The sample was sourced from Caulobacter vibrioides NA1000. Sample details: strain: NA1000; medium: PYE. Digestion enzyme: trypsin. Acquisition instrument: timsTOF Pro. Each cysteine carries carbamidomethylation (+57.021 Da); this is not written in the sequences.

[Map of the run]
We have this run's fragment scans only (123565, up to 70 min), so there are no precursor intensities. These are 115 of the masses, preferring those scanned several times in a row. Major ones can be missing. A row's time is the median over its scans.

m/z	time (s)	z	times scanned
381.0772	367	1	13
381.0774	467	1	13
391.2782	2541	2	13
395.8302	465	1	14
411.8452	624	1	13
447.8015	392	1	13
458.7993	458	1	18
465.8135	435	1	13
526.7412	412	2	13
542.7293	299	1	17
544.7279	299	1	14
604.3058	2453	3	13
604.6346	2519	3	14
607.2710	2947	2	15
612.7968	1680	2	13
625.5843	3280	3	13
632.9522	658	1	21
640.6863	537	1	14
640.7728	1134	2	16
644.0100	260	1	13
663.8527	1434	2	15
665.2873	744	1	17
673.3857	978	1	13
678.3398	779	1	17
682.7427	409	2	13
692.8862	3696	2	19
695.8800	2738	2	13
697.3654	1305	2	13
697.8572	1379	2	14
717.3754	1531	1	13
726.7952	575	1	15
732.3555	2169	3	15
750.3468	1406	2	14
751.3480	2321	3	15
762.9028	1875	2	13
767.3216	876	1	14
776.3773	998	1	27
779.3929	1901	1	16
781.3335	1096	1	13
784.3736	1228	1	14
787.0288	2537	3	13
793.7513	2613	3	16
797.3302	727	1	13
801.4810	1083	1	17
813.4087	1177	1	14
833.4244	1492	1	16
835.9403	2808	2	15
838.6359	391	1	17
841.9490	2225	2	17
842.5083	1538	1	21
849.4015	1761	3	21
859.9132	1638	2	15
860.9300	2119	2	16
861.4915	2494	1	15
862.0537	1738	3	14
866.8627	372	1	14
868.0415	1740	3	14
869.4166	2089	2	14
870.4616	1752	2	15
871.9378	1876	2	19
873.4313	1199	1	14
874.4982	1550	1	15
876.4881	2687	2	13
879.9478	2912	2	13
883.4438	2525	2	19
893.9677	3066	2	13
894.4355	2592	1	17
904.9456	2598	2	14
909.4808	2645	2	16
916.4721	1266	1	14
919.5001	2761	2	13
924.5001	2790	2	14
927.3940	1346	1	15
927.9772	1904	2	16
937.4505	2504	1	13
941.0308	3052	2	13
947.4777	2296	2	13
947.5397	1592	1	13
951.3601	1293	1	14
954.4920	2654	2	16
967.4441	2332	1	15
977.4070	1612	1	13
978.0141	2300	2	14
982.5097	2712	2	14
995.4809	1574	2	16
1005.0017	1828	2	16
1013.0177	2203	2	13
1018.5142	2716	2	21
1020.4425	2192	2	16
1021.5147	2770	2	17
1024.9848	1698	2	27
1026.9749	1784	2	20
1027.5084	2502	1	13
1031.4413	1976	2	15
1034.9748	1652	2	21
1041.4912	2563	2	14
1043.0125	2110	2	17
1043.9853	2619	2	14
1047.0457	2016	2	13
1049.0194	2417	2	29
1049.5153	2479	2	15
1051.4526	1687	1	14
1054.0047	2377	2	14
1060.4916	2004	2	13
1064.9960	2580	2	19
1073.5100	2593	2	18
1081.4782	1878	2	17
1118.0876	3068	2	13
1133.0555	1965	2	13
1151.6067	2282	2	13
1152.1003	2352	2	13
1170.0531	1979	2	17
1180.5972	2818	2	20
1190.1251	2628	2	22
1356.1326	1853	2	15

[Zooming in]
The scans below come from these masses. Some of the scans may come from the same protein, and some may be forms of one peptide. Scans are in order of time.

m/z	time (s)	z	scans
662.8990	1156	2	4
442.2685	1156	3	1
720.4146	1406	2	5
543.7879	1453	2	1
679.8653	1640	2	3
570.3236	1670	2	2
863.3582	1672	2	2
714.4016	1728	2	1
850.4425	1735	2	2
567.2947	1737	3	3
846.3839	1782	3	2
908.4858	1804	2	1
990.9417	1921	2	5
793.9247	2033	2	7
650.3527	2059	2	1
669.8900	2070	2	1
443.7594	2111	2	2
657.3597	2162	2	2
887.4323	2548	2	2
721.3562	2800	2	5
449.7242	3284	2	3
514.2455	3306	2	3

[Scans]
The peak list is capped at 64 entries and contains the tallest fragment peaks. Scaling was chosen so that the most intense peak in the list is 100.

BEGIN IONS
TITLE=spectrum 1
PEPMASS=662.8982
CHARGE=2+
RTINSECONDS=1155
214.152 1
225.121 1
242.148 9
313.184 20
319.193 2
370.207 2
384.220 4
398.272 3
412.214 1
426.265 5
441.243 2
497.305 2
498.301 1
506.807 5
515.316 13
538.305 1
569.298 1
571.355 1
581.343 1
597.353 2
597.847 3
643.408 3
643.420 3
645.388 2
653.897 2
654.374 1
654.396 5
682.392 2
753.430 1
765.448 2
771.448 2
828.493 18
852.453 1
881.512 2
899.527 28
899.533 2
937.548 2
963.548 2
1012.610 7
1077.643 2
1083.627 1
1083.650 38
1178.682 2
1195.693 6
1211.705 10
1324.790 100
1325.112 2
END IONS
What each peak is:
y3 +ATK	319.193
y5 +PV	515.316
y6 +K	643.408
y8 +GQ	828.493
y9 +A	899.533
y10 +I	1012.610
y10^2	506.807
y11 +A	1083.650
y12 +Q	1211.705
b2 +LQ	242.148
b3 +A	313.184
b4 +I	426.265
b5 +A	497.305
b7 +GQ	682.392
b11	1077.643
b12 +T	1178.682
y9-H2O	881.512
y10-NH3^2	498.301
y12-H2O^2	597.353
y12-NH3^2	597.847
b2-NH3	225.121
b12-NH3^2	581.343
a2	214.152
a4	398.272
prec-H2O^2	653.897
prec-NH3^2	654.396
prec	1324.790
internal IAGQ	370.207
internal QAIA	384.220
Putative peptide: LQAIAGQKPVATK (prob. 99%)
Source protein: Large ribosomal subunit protein uL5 (rplE, B8H4E6)

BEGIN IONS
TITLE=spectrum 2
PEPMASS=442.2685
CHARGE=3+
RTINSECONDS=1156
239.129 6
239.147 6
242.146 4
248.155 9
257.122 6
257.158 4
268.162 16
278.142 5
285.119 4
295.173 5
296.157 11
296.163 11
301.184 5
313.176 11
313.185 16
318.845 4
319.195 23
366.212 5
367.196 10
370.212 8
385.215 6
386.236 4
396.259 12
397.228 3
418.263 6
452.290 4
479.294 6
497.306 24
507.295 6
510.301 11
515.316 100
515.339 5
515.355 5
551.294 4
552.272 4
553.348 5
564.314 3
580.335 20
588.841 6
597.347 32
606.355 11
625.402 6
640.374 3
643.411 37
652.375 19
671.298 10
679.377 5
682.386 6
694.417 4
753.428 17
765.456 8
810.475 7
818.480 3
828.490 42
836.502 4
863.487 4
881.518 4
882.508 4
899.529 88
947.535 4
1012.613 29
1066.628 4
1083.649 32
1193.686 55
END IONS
The same neutral mass as scan 1, at another charge and at about the same time. Shared peaks include scan 1's b7, y3, y5, y6, y8, y9, y10 and y11.
What each peak is:
y2 +TK	248.155
y3 +A	319.195
y4 +V	418.263
y5 +P	515.316
y6 +K	643.411
y7^2 +Q	386.236
y8 +G	828.490
y9 +A	899.529
y10 +I	1012.613
y11 +A	1083.649
y12^2 +Q	606.355
b2 +LQ	242.146
b3 +A	313.185
b5 +IA	497.306
b7 +GQ	682.386
b8 +K	810.475
y3-H2O	301.184
y6-H2O	625.402
y9-H2O	881.518
y9-NH3	882.508
y11-NH3	1066.628
y12-H2O	1193.686
y12-H2O^2	597.347
b3-H2O	295.173
b3-NH3	296.163
b5-H2O	479.294
b8-NH3^2	397.228
internal AGQ	257.122
internal QK	257.158
internal PVA	268.162
internal AGQK	385.215
internal KPVA	396.259
Putative peptide: LQAIAGQKPVATK (prob. 99%)
Source protein: Large ribosomal subunit protein uL5 (rplE, B8H4E6)

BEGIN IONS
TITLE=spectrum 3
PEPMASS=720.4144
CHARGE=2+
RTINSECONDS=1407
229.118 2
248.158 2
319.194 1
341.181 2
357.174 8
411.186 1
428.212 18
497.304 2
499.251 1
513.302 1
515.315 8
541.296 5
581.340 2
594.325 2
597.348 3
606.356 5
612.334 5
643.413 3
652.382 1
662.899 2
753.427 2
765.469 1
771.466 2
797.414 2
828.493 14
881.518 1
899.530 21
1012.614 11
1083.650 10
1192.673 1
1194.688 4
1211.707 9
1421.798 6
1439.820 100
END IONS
Compared with scan 2, this peptide measures about 115.03 Da heavier. The peaks in common include that scan's y3, y5, y6, y8, y9, y10, y11 and y12^2. Moved by the same mass: that scan's b2 to 357.174 (b3 here), b3 to 428.212 (b4 here), b5 to 612.334 (b6 here), b7 to 797.414 (b8 here).
What each peak is:
y2 +TK	248.158
y3 +A	319.194
y5 +PV	515.315
y6 +K	643.413
y7 +Q	771.466
y8 +G	828.493
y9 +A	899.530
y10 +I	1012.614
y11 +A	1083.650
y12 +Q	1211.707
y12^2	606.356
y13^2 +L	662.899
b2 +DL	229.118
b3 +Q	357.174
b4 +A	428.212
b5 +I	541.296
b6 +A	612.334
b8 +GQ	797.414
b12	1192.673
y5-H2O	497.304
y9-H2O	881.518
y12-NH3	1194.688
y12-H2O^2	597.348
b4-NH3	411.186
b6-H2O	594.325
a5	513.302
prec	1439.820
Putative peptide: DLQAIAGQKPVATK (prob. 99%)
Source protein: Large ribosomal subunit protein uL5 (rplE, B8H4E6)

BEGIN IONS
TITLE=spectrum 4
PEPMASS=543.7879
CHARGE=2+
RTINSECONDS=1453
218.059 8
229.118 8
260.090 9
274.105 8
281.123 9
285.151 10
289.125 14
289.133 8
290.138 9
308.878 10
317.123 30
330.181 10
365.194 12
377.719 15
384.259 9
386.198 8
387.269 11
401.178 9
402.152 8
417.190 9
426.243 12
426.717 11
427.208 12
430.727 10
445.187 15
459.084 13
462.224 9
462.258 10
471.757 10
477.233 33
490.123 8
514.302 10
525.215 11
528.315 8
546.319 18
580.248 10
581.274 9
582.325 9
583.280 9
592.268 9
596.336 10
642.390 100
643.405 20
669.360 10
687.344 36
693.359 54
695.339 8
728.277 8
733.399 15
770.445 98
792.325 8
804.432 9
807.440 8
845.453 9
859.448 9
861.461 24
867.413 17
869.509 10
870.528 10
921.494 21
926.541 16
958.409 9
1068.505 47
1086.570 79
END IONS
What each peak is:
y3 +IVR	387.269
y6 +PSA	642.390
y7 +Q	770.445
y8 +V	869.509
y9 +G	926.541
b2 +CG	218.059
b3 +V	317.123
b4 +Q	445.187
y5-NH3	528.315
b5-NH3	525.215
a3	289.133
a4	417.190
prec	1086.570
Putative peptide: CGVQPSAIVR (prob. 99%)
Source protein: Transcriptional regulator IolR (iolR, A0A0H3C954)

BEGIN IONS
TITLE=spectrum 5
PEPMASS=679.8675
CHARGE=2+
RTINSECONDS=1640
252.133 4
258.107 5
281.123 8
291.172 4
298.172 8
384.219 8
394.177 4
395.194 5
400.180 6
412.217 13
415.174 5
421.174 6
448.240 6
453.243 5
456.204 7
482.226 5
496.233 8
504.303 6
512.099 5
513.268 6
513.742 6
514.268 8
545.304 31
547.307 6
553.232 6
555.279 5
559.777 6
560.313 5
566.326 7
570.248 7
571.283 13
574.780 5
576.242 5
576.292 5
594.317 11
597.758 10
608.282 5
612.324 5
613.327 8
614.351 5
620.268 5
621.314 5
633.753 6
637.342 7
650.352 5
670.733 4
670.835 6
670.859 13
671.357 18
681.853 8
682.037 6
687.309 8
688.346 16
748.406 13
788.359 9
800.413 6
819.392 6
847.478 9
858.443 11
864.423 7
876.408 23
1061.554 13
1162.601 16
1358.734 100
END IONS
What each peak is:
y5	545.304
y10	1061.554
y11 +T	1162.601
b3 +PVT	298.172
b4 +N	412.217
b5 +T	513.268
b6 +V	612.324
b4-NH3	395.194
b5-NH3	496.233
b6-H2O	594.317
a4	384.219
prec-H2O^2	670.859
prec-NH3^2	671.357
internal PPG	252.133
Putative peptide: PVTNTVTTPPGFK (prob. 99%)
Source protein: 3-methylmercaptopropionyl-CoA dehydrogenase (CCNA_00078, A0A0H3C3Q3)

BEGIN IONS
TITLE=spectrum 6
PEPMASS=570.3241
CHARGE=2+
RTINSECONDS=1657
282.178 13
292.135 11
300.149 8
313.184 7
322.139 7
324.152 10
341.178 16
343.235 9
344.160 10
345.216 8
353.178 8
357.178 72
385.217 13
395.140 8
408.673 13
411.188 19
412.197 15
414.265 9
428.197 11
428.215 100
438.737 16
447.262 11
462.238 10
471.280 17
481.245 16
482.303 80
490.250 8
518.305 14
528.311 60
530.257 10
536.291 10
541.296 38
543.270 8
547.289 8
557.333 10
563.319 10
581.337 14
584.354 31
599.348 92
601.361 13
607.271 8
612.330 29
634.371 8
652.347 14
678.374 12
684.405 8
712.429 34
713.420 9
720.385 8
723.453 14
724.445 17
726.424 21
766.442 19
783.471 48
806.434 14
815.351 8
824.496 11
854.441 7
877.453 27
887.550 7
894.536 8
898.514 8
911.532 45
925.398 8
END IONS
Compared with scan 3, the neutral mass is about 300.18 Da lighter. The peaks in common include that scan's b3, b4, b5 and b6. Moved by the same mass: scan 3's y6 to 343.235 (y3 here), y8 to 528.311 (y5 here), y9 to 599.348 (y6 here), y10 to 712.429 (y7 here), y11 to 783.471 (y8 here).
What each peak is:
y3 +KPV	343.235
y5 +GQ	528.311
y6 +A	599.348
y7 +I	712.429
y8 +A	783.471
y9 +Q	911.532
b3 +DLQ	357.178
b4 +A	428.215
b5 +I	541.296
b6 +A	612.330
y8-NH3	766.442
b4-NH3	411.188
internal LQA	313.184
internal AGQK	385.217
Putative peptide: DLQAIAGQKPV (prob. 99%)
Source protein: Large ribosomal subunit protein uL5 (rplE, B8H4E6)

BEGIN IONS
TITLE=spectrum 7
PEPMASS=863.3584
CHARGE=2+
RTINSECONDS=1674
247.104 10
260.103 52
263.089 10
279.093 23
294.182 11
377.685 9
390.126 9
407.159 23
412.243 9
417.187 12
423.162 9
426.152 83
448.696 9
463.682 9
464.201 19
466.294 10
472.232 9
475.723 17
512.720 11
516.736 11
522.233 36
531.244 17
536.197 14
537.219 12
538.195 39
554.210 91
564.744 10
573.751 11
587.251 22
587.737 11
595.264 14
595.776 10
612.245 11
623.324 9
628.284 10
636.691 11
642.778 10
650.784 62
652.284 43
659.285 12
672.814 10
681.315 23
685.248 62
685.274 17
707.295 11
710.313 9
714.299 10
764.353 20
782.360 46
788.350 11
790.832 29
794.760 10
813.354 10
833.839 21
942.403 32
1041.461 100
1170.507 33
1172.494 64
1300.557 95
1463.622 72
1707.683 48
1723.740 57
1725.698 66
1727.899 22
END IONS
What each peak is:
y2 +DE	263.089
y3 +Y	426.152
y4 +Q	554.210
y5 +M	685.248
b7	681.315
b8 +T	782.360
b9 +C	942.403
b10 +V	1041.461
b11 +M	1172.494
b12 +Q	1300.557
b12^2	650.784
b13 +Y	1463.622
y4-H2O	536.197
b8-H2O	764.353
b10-NH3^2	512.720
prec	1725.698
internal QYD	407.159
internal MQYD	538.195
Putative peptide: MGIHGNATCVMQYDE (prob. 99%)
Source protein: 3-methylmercaptopropionyl-CoA dehydrogenase (CCNA_00078, A0A0H3C3Q3)

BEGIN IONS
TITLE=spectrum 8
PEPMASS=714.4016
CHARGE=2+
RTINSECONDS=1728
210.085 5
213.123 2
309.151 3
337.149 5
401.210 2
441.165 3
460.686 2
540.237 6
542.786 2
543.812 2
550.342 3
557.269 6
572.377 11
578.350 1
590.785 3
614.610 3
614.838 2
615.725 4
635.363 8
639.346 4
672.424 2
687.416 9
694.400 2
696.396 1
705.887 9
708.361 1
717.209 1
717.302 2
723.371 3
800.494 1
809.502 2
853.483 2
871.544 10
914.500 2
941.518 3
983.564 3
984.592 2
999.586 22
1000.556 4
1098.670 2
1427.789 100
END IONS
What each peak is:
y5	572.377
y6 +D	687.416
y7 +L	800.494
y8 +A	871.544
y9 +Q	999.586
y10 +V	1098.670
y11^2 +G	578.350
y12^2 +N	635.363
b6	557.269
b6-NH3	540.237
b8-H2O	723.371
prec-NH3^2	705.887
prec	1427.789
Putative peptide: GTNGVQALDLVGRK (prob. 99%)
Source protein: 3-methylmercaptopropionyl-CoA dehydrogenase (CCNA_00078, A0A0H3C3Q3)

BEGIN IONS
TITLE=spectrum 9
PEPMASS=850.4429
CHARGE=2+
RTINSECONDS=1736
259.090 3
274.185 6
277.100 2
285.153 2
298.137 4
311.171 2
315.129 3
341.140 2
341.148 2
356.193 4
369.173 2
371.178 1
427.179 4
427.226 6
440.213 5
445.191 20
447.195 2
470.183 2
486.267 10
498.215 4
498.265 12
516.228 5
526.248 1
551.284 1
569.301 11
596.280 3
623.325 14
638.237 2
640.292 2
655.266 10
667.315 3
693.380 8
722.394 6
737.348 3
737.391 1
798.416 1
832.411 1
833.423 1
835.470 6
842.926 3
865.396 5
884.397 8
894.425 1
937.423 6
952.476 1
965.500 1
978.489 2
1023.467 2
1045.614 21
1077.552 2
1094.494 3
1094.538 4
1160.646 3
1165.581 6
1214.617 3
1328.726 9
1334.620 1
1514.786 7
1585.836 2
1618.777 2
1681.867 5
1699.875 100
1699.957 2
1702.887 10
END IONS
What each peak is:
y2 +VR	274.185
y4 +PD	486.267
y5 +H	623.325
y6 +V	722.394
y7 +I	835.470
y9 +PI	1045.614
y10 +D	1160.646
y12 +PA	1328.726
y13^2 +G	693.380
y14 +E	1514.786
y15 +A	1585.836
b3 +NAE	315.129
b7	655.266
b9 +PI	865.396
b10 +I	978.489
b11 +V	1077.552
b12 +H	1214.617
b7-NH3	638.237
prec	1699.875
internal GPAD	341.148
Putative peptide: NAEGPADPIIVHPDVR (prob. 99%)
Source protein: 3-methylmercaptopropionyl-CoA dehydrogenase (CCNA_00078, A0A0H3C3Q3)

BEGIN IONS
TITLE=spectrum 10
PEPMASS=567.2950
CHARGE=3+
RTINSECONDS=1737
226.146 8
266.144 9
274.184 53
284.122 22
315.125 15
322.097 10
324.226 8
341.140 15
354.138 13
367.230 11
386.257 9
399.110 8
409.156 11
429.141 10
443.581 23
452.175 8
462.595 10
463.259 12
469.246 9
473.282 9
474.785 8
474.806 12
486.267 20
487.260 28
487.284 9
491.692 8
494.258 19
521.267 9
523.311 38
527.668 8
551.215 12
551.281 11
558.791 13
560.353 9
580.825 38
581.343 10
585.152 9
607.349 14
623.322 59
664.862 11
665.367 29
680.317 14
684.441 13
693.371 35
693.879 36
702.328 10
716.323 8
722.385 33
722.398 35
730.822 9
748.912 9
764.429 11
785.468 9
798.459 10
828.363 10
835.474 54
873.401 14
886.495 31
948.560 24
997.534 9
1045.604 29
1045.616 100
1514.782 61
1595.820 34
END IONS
Same neutral mass as scan 9, at another charge and at about the same time. Recurring here: that scan's y2, y4, y5, y6, y7, y9, y13^2 and y14.
What each peak is:
y2 +VR	274.184
y4 +PD	486.267
y5 +H	623.322
y6 +V	722.398
y7 +I	835.474
y8 +I	948.560
y8^2	474.785
y9 +P	1045.616
y9^2	523.311
y10^2 +D	580.825
y12^2 +PA	664.862
y13^2 +G	693.371
y14 +E	1514.782
b3 +NAE	315.125
y4-NH3	469.246
y11-H2O^2	607.349
b4-H2O	354.138
b5-NH3	452.175
internal EGP	284.122
internal PII	324.226
internal PADPI	494.258
internal PIIVH	560.353
y13^2 13C	693.879
Putative peptide: NAEGPADPIIVHPDVR (prob. 99%)
Source protein: 3-methylmercaptopropionyl-CoA dehydrogenase (CCNA_00078, A0A0H3C3Q3)

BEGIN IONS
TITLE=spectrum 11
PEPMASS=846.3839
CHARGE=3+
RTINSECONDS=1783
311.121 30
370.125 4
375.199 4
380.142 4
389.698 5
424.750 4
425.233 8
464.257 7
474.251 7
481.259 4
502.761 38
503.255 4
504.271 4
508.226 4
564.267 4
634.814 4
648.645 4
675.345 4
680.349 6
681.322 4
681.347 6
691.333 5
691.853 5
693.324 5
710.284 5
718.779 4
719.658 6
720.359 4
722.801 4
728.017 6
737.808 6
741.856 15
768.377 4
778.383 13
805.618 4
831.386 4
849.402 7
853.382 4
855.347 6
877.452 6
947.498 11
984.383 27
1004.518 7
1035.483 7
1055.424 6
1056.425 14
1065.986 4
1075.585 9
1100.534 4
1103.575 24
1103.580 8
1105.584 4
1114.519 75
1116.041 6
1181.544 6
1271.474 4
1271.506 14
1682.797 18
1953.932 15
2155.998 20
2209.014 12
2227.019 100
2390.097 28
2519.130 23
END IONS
What each peak is:
y2 +YE	311.121
y7	855.347
y8 +E	984.383
y9 +A	1055.424
y11 +DT	1271.506
b5	464.257
b7 +ES	680.349
b10 +PVA	947.498
b10^2	474.251
b11 +G	1004.518
b11^2	502.761
b12 +V	1103.580
b14^2 +YD	691.333
b15^2 +T	741.856
b17 +AE	1682.797
b19 +DR	1953.932
b21 +DS	2155.998
b22 +A	2227.019
b23 +Y	2390.097
b16-H2O^2	768.377
b22-H2O	2209.014
a12	1075.585
internal YDT	380.142
Putative peptide: AALHAESPVAGVYDTAEDRDSAYE (prob. 99%)
Source protein: HerA helicase-related ATPase (CCNA_00088, A0A0H3C2P9)

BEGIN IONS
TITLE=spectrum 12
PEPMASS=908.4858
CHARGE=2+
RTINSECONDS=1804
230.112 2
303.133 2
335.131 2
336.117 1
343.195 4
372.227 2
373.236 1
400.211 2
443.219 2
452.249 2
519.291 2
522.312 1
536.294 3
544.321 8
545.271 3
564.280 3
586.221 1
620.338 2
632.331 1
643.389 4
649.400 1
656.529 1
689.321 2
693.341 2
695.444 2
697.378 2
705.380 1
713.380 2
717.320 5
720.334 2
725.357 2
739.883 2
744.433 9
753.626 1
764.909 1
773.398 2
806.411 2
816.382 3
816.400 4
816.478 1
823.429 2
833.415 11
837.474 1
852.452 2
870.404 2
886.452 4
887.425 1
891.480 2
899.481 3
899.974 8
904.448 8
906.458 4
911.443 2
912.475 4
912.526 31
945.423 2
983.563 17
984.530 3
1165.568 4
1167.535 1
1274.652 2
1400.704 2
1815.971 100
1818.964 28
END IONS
What each peak is:
y5	544.321
y6 +V	643.389
y7 +T	744.433
y9 +PA	912.526
y10 +A	983.563
y16^2	823.429
b4	400.211
b8	833.415
b9 +A	904.448
b15	1400.704
b5-H2O	545.271
b7-NH3	717.320
b8-NH3	816.382
b9-H2O	886.452
b9-NH3	887.425
prec-H2O^2	899.481
prec-NH3^2	899.974
prec	1815.971
Putative peptide: IGTQYGNVAPATVGAIQR (prob. 90%)
Source protein: HerA helicase-related ATPase (CCNA_00088, A0A0H3C2P9)

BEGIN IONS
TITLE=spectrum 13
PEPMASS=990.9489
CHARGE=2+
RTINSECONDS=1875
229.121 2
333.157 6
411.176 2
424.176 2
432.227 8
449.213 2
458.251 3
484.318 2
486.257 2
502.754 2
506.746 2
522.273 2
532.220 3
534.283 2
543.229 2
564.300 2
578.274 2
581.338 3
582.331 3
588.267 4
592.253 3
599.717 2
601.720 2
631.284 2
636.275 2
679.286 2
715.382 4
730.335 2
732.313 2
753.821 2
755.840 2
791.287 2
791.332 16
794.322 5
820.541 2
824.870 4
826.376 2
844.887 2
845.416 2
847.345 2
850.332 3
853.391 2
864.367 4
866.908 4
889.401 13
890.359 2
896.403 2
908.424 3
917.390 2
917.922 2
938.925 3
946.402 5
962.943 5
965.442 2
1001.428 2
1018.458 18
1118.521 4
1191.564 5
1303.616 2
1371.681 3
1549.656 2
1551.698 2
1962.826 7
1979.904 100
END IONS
What each peak is:
y8	791.332
y10 +QV	1018.458
y15	1549.656
y16^2 +V	824.870
b3 +GFQ	333.157
b4 +V	432.227
b5 +C	592.253
b6 +S	679.286
b8 +NA	864.367
b17^2	866.908
y10-NH3	1001.428
b8-NH3	847.345
b9-NH3	946.402
b15-H2O^2	755.840
b18-H2O^2	908.424
Putative peptide: GFQVCSNAVQVHGGSGFTE (prob. 90%)
Source protein: 3-methylmercaptopropionyl-CoA dehydrogenase (CCNA_00078, A0A0H3C3Q3)

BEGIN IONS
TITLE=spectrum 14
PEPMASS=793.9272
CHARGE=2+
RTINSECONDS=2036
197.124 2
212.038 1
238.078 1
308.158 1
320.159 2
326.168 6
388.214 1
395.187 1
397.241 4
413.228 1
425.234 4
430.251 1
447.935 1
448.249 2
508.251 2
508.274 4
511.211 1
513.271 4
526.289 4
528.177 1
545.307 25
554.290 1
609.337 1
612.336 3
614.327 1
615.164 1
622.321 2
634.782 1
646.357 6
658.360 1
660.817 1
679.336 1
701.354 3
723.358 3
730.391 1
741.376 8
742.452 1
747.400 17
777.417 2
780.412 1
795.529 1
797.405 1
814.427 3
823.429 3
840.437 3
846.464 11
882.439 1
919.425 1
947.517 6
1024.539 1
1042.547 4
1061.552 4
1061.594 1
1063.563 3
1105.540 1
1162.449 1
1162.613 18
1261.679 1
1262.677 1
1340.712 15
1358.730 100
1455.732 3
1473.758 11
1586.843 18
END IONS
Compared with scan 5, this peptide measures about 228.12 Da heavier. Shared peaks include that scan's y5, y10 and y11. Shifted by that mass: that scan's b3 to 526.289 (b5 here), b5 to 741.376 (b7 here), b6 to 840.437 (b8 here).
What each peak is:
y4	448.249
y5 +P	545.307
y6 +T	646.357
y7 +T	747.400
y8 +V	846.464
y9 +T	947.517
y10 +N	1061.552
y11 +T	1162.613
y12 +V	1261.679
y13 +P	1358.730
y14 +D	1473.758
b3 +LDP	326.168
b4 +V	425.234
b5 +T	526.289
b7 +NT	741.376
b8 +V	840.437
b10 +TT	1042.547
y7-NH3	730.391
y13-H2O	1340.712
y14-H2O	1455.732
b3-H2O	308.158
b5-H2O	508.274
b6-H2O	622.321
b7-H2O	723.358
b8-NH3	823.429
b10-H2O	1024.539
a4	397.241
prec	1586.843
internal PVTNTV	612.336
y12 13C	1262.677
Putative peptide: LDPVTNTVTTPPGFK (prob. 99%)
Source protein: 3-methylmercaptopropionyl-CoA dehydrogenase (CCNA_00078, A0A0H3C3Q3)

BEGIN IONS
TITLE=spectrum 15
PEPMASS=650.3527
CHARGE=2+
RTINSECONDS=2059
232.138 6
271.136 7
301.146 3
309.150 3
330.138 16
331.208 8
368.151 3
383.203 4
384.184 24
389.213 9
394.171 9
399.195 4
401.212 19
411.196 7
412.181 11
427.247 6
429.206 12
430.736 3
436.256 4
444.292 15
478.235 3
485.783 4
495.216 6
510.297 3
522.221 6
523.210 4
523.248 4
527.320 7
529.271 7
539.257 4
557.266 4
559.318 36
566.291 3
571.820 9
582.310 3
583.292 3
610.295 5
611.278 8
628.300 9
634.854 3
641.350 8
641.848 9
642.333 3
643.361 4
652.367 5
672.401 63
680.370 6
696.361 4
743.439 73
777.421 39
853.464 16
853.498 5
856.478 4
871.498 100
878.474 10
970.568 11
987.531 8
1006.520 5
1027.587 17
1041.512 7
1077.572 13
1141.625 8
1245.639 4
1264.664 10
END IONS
Relative to scan 8, the neutral mass is about 128.10 Da lighter. The peaks in common include scan 8's b6. Moved by the same mass: scan 8's y6 to 559.318 (y5 here), y7 to 672.401 (y6 here), y8 to 743.439 (y7 here), y9 to 871.498 (y8 here), y10 to 970.568 (y9 here).
What each peak is:
y2 +GR	232.138
y3 +V	331.208
y4 +L	444.292
y5 +D	559.318
y6 +L	672.401
y7 +A	743.439
y8 +Q	871.498
y8^2	436.256
y9 +V	970.568
y9^2	485.783
y10 +G	1027.587
y11 +N	1141.625
b4	330.138
b5 +V	429.206
b6 +Q	557.266
b7 +A	628.300
y8-H2O	853.498
y8-H2O^2	427.247
b5-H2O	411.196
b5-NH3	412.181
b6-H2O	539.257
b7-H2O	610.295
b7-NH3	611.278
a5	401.212
a6	529.271
prec-H2O^2	641.350
prec-NH3^2	641.848
internal NGVQ	399.195
Putative peptide: GTNGVQALDLVGR (prob. 99%)
Source protein: 3-methylmercaptopropionyl-CoA dehydrogenase (CCNA_00078, A0A0H3C3Q3)

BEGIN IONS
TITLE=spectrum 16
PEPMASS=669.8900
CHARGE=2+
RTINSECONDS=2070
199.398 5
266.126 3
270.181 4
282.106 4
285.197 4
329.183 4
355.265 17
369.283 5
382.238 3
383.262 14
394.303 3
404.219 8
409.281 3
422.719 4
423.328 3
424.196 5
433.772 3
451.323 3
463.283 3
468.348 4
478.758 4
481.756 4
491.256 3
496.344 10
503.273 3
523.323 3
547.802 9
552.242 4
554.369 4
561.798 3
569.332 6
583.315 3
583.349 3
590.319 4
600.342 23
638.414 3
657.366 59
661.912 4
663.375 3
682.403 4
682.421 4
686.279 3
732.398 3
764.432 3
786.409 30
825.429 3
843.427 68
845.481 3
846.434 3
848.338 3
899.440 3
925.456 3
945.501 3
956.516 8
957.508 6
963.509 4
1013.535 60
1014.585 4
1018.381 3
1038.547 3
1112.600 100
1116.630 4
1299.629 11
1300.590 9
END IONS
What each peak is:
y3 +TQR	404.219
y5 +PV	600.342
y6 +G	657.366
y6^2	329.183
y7 +E	786.409
y8 +G	843.427
y9 +L	956.516
y9^2	478.758
y10 +G	1013.535
y11 +V	1112.600
b4	383.262
b5 +L	496.344
b7 +GE	682.421
y5-NH3	583.315
y8-H2O	825.429
y11-H2O^2	547.802
a5	468.348
internal LVG	270.181
Putative peptide: ILVGLGEGPVTQR (prob. 99%)
Source protein: HerA helicase-related ATPase (CCNA_00088, A0A0H3C2P9)

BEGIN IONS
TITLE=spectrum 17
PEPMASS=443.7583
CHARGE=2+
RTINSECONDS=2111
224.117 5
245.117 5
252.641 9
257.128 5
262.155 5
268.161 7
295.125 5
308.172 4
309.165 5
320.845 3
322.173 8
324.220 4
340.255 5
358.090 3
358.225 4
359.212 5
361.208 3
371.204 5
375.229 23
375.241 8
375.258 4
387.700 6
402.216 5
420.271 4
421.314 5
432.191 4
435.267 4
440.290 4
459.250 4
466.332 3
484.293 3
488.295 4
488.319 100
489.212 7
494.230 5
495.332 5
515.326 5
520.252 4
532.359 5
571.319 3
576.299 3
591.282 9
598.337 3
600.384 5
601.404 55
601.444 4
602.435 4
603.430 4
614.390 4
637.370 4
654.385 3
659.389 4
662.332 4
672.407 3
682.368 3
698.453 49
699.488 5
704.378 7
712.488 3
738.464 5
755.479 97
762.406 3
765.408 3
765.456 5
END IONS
What each peak is:
y2 +SR	262.155
y3 +L	375.241
y4 +L	488.319
y5 +L	601.404
y6 +P	698.453
y7 +G	755.479
y7-NH3	738.464
Putative peptide: MGPLLLSR (prob. 99%)
Source protein: HerA helicase-related ATPase (CCNA_00088, A0A0H3C2P9)

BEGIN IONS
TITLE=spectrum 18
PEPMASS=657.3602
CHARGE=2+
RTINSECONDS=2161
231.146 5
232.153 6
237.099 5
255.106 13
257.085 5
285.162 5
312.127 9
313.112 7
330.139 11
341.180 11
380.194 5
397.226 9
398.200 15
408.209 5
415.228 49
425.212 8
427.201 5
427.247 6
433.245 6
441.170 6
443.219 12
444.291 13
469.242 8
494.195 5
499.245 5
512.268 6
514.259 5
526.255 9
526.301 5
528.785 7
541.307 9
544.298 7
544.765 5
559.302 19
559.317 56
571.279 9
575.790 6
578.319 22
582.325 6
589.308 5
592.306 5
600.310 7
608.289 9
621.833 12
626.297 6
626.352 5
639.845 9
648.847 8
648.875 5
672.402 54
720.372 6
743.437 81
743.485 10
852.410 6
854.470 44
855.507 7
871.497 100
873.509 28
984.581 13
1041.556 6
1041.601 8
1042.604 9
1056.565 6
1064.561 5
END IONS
What each peak is:
y4	444.291
y5 +D	559.317
y6 +L	672.402
y7 +A	743.437
y8 +Q	871.497
y9 +I	984.581
y10 +G	1041.601
y11^2 +N	578.319
b4	330.139
b5 +I	443.219
b6 +Q	571.279
y5-H2O	541.307
y8-NH3	854.470
y8-H2O^2	427.247
b3-H2O	255.106
b4-H2O	312.127
b4-NH3	313.112
b5-H2O	425.212
b9-H2O	852.410
b11-H2O	1064.561
a5	415.228
prec-NH3^2	648.847
y10 13C	1042.604
Putative peptide: GTNGIQALDLVGR (prob. 75%); or GTNGIQAIDLVGR (prob. 20%)
Source protein: a variant or close relative of 3-methylmercaptopropionyl-CoA dehydrogenase (CCNA_00078, A0A0H3C3Q3)

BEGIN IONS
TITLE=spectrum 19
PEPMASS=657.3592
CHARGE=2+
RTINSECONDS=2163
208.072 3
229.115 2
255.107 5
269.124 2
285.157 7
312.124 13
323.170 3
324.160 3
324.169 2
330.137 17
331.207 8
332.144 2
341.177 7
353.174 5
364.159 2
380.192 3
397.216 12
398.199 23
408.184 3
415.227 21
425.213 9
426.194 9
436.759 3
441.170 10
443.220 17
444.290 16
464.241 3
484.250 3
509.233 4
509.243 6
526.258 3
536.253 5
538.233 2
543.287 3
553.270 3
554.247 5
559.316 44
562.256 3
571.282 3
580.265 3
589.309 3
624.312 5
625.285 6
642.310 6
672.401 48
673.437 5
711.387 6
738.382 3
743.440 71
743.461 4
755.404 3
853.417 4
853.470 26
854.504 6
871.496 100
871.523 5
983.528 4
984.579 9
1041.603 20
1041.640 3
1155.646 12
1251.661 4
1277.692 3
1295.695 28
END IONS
What each peak is:
y3 +VGR	331.207
y4 +L	444.290
y5 +D	559.316
y6 +L	672.401
y7 +A	743.440
y8 +Q	871.496
y9 +I	984.579
y10 +G	1041.603
y11 +N	1155.646
b4	330.137
b5 +I	443.220
b6 +Q	571.282
b7 +A	642.310
b8 +L	755.404
b3-H2O	255.107
b4-H2O	312.124
b5-H2O	425.213
b5-NH3	426.194
b6-H2O	553.270
b6-NH3	554.247
b7-H2O	624.312
b7-NH3	625.285
b8-NH3	738.382
a5	415.227
a6	543.287
internal LD	229.115
internal NGI	285.157
Putative peptide: GTNGIQALDLVGR (prob. 75%); or GTNGIQAIDLVGR (prob. 20%)
Source protein: a variant or close relative of 3-methylmercaptopropionyl-CoA dehydrogenase (CCNA_00078, A0A0H3C3Q3)

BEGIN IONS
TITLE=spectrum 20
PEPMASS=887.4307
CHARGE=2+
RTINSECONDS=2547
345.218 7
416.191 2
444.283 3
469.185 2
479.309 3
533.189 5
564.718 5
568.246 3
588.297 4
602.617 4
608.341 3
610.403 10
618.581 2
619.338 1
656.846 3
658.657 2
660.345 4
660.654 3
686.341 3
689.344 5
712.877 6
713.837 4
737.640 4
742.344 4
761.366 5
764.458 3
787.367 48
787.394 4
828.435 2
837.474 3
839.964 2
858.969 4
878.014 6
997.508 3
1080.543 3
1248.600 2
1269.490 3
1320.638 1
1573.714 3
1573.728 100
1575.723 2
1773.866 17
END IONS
What each peak is: -
Putative peptide: unknown

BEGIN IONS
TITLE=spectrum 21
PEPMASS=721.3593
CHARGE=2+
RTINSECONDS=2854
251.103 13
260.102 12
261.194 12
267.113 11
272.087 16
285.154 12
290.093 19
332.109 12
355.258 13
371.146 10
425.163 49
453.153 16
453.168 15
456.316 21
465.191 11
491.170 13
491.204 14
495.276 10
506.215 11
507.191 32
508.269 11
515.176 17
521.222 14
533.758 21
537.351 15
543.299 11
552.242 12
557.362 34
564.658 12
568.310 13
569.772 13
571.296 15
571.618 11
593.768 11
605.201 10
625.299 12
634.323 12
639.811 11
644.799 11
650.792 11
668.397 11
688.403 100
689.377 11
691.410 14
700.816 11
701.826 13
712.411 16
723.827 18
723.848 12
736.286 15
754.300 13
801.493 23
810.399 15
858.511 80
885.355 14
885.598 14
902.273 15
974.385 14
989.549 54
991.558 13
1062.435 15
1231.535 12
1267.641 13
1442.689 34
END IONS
What each peak is:
y4	456.316
y5 +T	557.362
y6 +M	688.403
y7 +L	801.493
y8 +G	858.511
y9 +M	989.549
y9^2	495.276
y11 +DY	1267.641
y11^2	634.323
b3 +SSD	290.093
b4 +Y	453.168
b7 +MGL	754.300
b8 +M	885.355
b3-H2O	272.087
b7-H2O	736.286
a4	425.163
Putative peptide: SSDYMGLMTPVLK (prob. 99%)
Source protein: 3-methylmercaptopropionyl-CoA dehydrogenase (CCNA_00078, A0A0H3C3Q3)

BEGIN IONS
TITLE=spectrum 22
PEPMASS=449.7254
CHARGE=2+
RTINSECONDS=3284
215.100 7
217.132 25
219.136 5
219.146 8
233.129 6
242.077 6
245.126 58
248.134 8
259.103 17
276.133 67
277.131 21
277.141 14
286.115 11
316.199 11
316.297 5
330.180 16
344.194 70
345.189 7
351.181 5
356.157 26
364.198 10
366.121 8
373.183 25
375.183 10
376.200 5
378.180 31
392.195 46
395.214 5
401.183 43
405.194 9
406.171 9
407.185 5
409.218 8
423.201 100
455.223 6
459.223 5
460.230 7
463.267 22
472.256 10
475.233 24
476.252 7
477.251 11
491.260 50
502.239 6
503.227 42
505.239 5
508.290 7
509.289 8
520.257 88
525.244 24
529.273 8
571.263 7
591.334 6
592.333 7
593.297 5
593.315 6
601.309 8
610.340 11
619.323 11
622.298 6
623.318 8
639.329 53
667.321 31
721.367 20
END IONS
What each peak is:
y4	476.252
y5 +F	623.318
b2 +FQ	276.133
b3 +F	423.201
b4 +P	520.257
b5 +F	667.321
y2-NH3	215.100
y4-NH3	459.223
b2-NH3	259.103
b3-H2O	405.194
b3-NH3	406.171
b4-H2O	502.239
b4-NH3	503.227
a3	395.214
a5	639.329
internal PFV	344.194
internal FPF	392.195
internal FPFV	491.260
Putative peptide: FQFPFVN (prob. 80%); or none of these (prob. 20%)
Source protein: Large ribosomal subunit protein uL5 (rplE, B8H4E6), if the peptide is right

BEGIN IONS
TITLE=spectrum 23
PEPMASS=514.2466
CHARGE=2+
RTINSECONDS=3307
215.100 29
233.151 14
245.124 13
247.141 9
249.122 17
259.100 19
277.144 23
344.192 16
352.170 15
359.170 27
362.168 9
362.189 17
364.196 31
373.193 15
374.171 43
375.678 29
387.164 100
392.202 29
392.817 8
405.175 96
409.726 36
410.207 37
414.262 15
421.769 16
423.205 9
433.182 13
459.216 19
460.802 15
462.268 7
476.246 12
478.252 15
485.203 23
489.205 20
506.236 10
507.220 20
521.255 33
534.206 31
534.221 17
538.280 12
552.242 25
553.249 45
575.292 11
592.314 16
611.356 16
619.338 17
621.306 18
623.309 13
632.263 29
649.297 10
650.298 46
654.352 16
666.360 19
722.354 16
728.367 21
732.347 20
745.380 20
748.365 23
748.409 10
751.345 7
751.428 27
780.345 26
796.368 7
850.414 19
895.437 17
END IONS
What each peak is:
y4	476.246
y5 +F	623.309
b3 +EFQ	405.175
b4 +F	552.242
b5 +P	649.297
b6 +F	796.368
b7 +V	895.437
y2-NH3	215.100
y3-NH3	362.168
y4-NH3	459.216
b3-H2O	387.164
b5-NH3	632.263
a2	249.122
internal PFV	344.192
Putative peptide: EFQFPFVN (prob. 98%)
Source protein: Large ribosomal subunit protein uL5 (rplE, B8H4E6)

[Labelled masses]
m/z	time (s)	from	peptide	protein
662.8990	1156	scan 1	LQAIAGQKPVATK	rplE
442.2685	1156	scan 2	LQAIAGQKPVATK	rplE
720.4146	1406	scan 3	DLQAIAGQKPVATK	rplE
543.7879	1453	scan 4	CGVQPSAIVR	iolR
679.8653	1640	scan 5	PVTNTVTTPPGFK	3-methylmercaptopropionyl-CoA dehydrogenase (A0A0H3C3Q3)
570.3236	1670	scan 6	DLQAIAGQKPV	rplE
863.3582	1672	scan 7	MGIHGNATCVMQYDE	3-methylmercaptopropionyl-CoA dehydrogenase (A0A0H3C3Q3)
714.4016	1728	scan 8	GTNGVQALDLVGRK	3-methylmercaptopropionyl-CoA dehydrogenase (A0A0H3C3Q3)
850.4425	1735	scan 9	NAEGPADPIIVHPDVR	3-methylmercaptopropionyl-CoA dehydrogenase (A0A0H3C3Q3)
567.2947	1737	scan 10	NAEGPADPIIVHPDVR	3-methylmercaptopropionyl-CoA dehydrogenase (A0A0H3C3Q3)
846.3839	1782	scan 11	AALHAESPVAGVYDTAEDRDSAYE	HerA helicase-related ATPase (A0A0H3C2P9)
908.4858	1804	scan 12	IGTQYGNVAPATVGAIQR	HerA helicase-related ATPase (A0A0H3C2P9)
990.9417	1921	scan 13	GFQVCSNAVQVHGGSGFTE	3-methylmercaptopropionyl-CoA dehydrogenase (A0A0H3C3Q3)
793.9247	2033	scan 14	LDPVTNTVTTPPGFK	3-methylmercaptopropionyl-CoA dehydrogenase (A0A0H3C3Q3)
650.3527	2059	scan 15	GTNGVQALDLVGR	3-methylmercaptopropionyl-CoA dehydrogenase (A0A0H3C3Q3)
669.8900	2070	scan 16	ILVGLGEGPVTQR	HerA helicase-related ATPase (A0A0H3C2P9)
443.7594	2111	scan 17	MGPLLLSR	HerA helicase-related ATPase (A0A0H3C2P9)
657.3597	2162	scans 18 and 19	GTNGIQALDLVGR (I or L uncertain)	a variant or close relative of 3-methylmercaptopropionyl-CoA dehydrogenase (A0A0H3C3Q3)
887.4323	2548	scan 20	unknown	-
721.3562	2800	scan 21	SSDYMGLMTPVLK	3-methylmercaptopropionyl-CoA dehydrogenase (A0A0H3C3Q3)
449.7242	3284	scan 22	FQFPFVN (uncertain)	rplE, if the peptide is right
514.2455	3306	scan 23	EFQFPFVN	rplE

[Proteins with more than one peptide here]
- Scans 1, 2, 3, 6 and 23: 4 peptides of Large ribosomal subunit protein uL5 (rplE, B8H4E6). These scans cover residues 62-75 and 178-185 of its 185 residues. Scan 22 may belong here too.
- Scans 5, 7, 8, 9, 10, 13, 14, 15, 18, 19 and 21: 9 peptides of 3-methylmercaptopropionyl-CoA dehydrogenase (CCNA_00078, A0A0H3C3Q3) or of its close relatives.
- Scans 11, 12, 16 and 17: 4 peptides of HerA helicase-related ATPase (CCNA_00088, A0A0H3C2P9). These scans cover residues 10-22, 118-125, 171-188 and 399-422 of its 514 residues.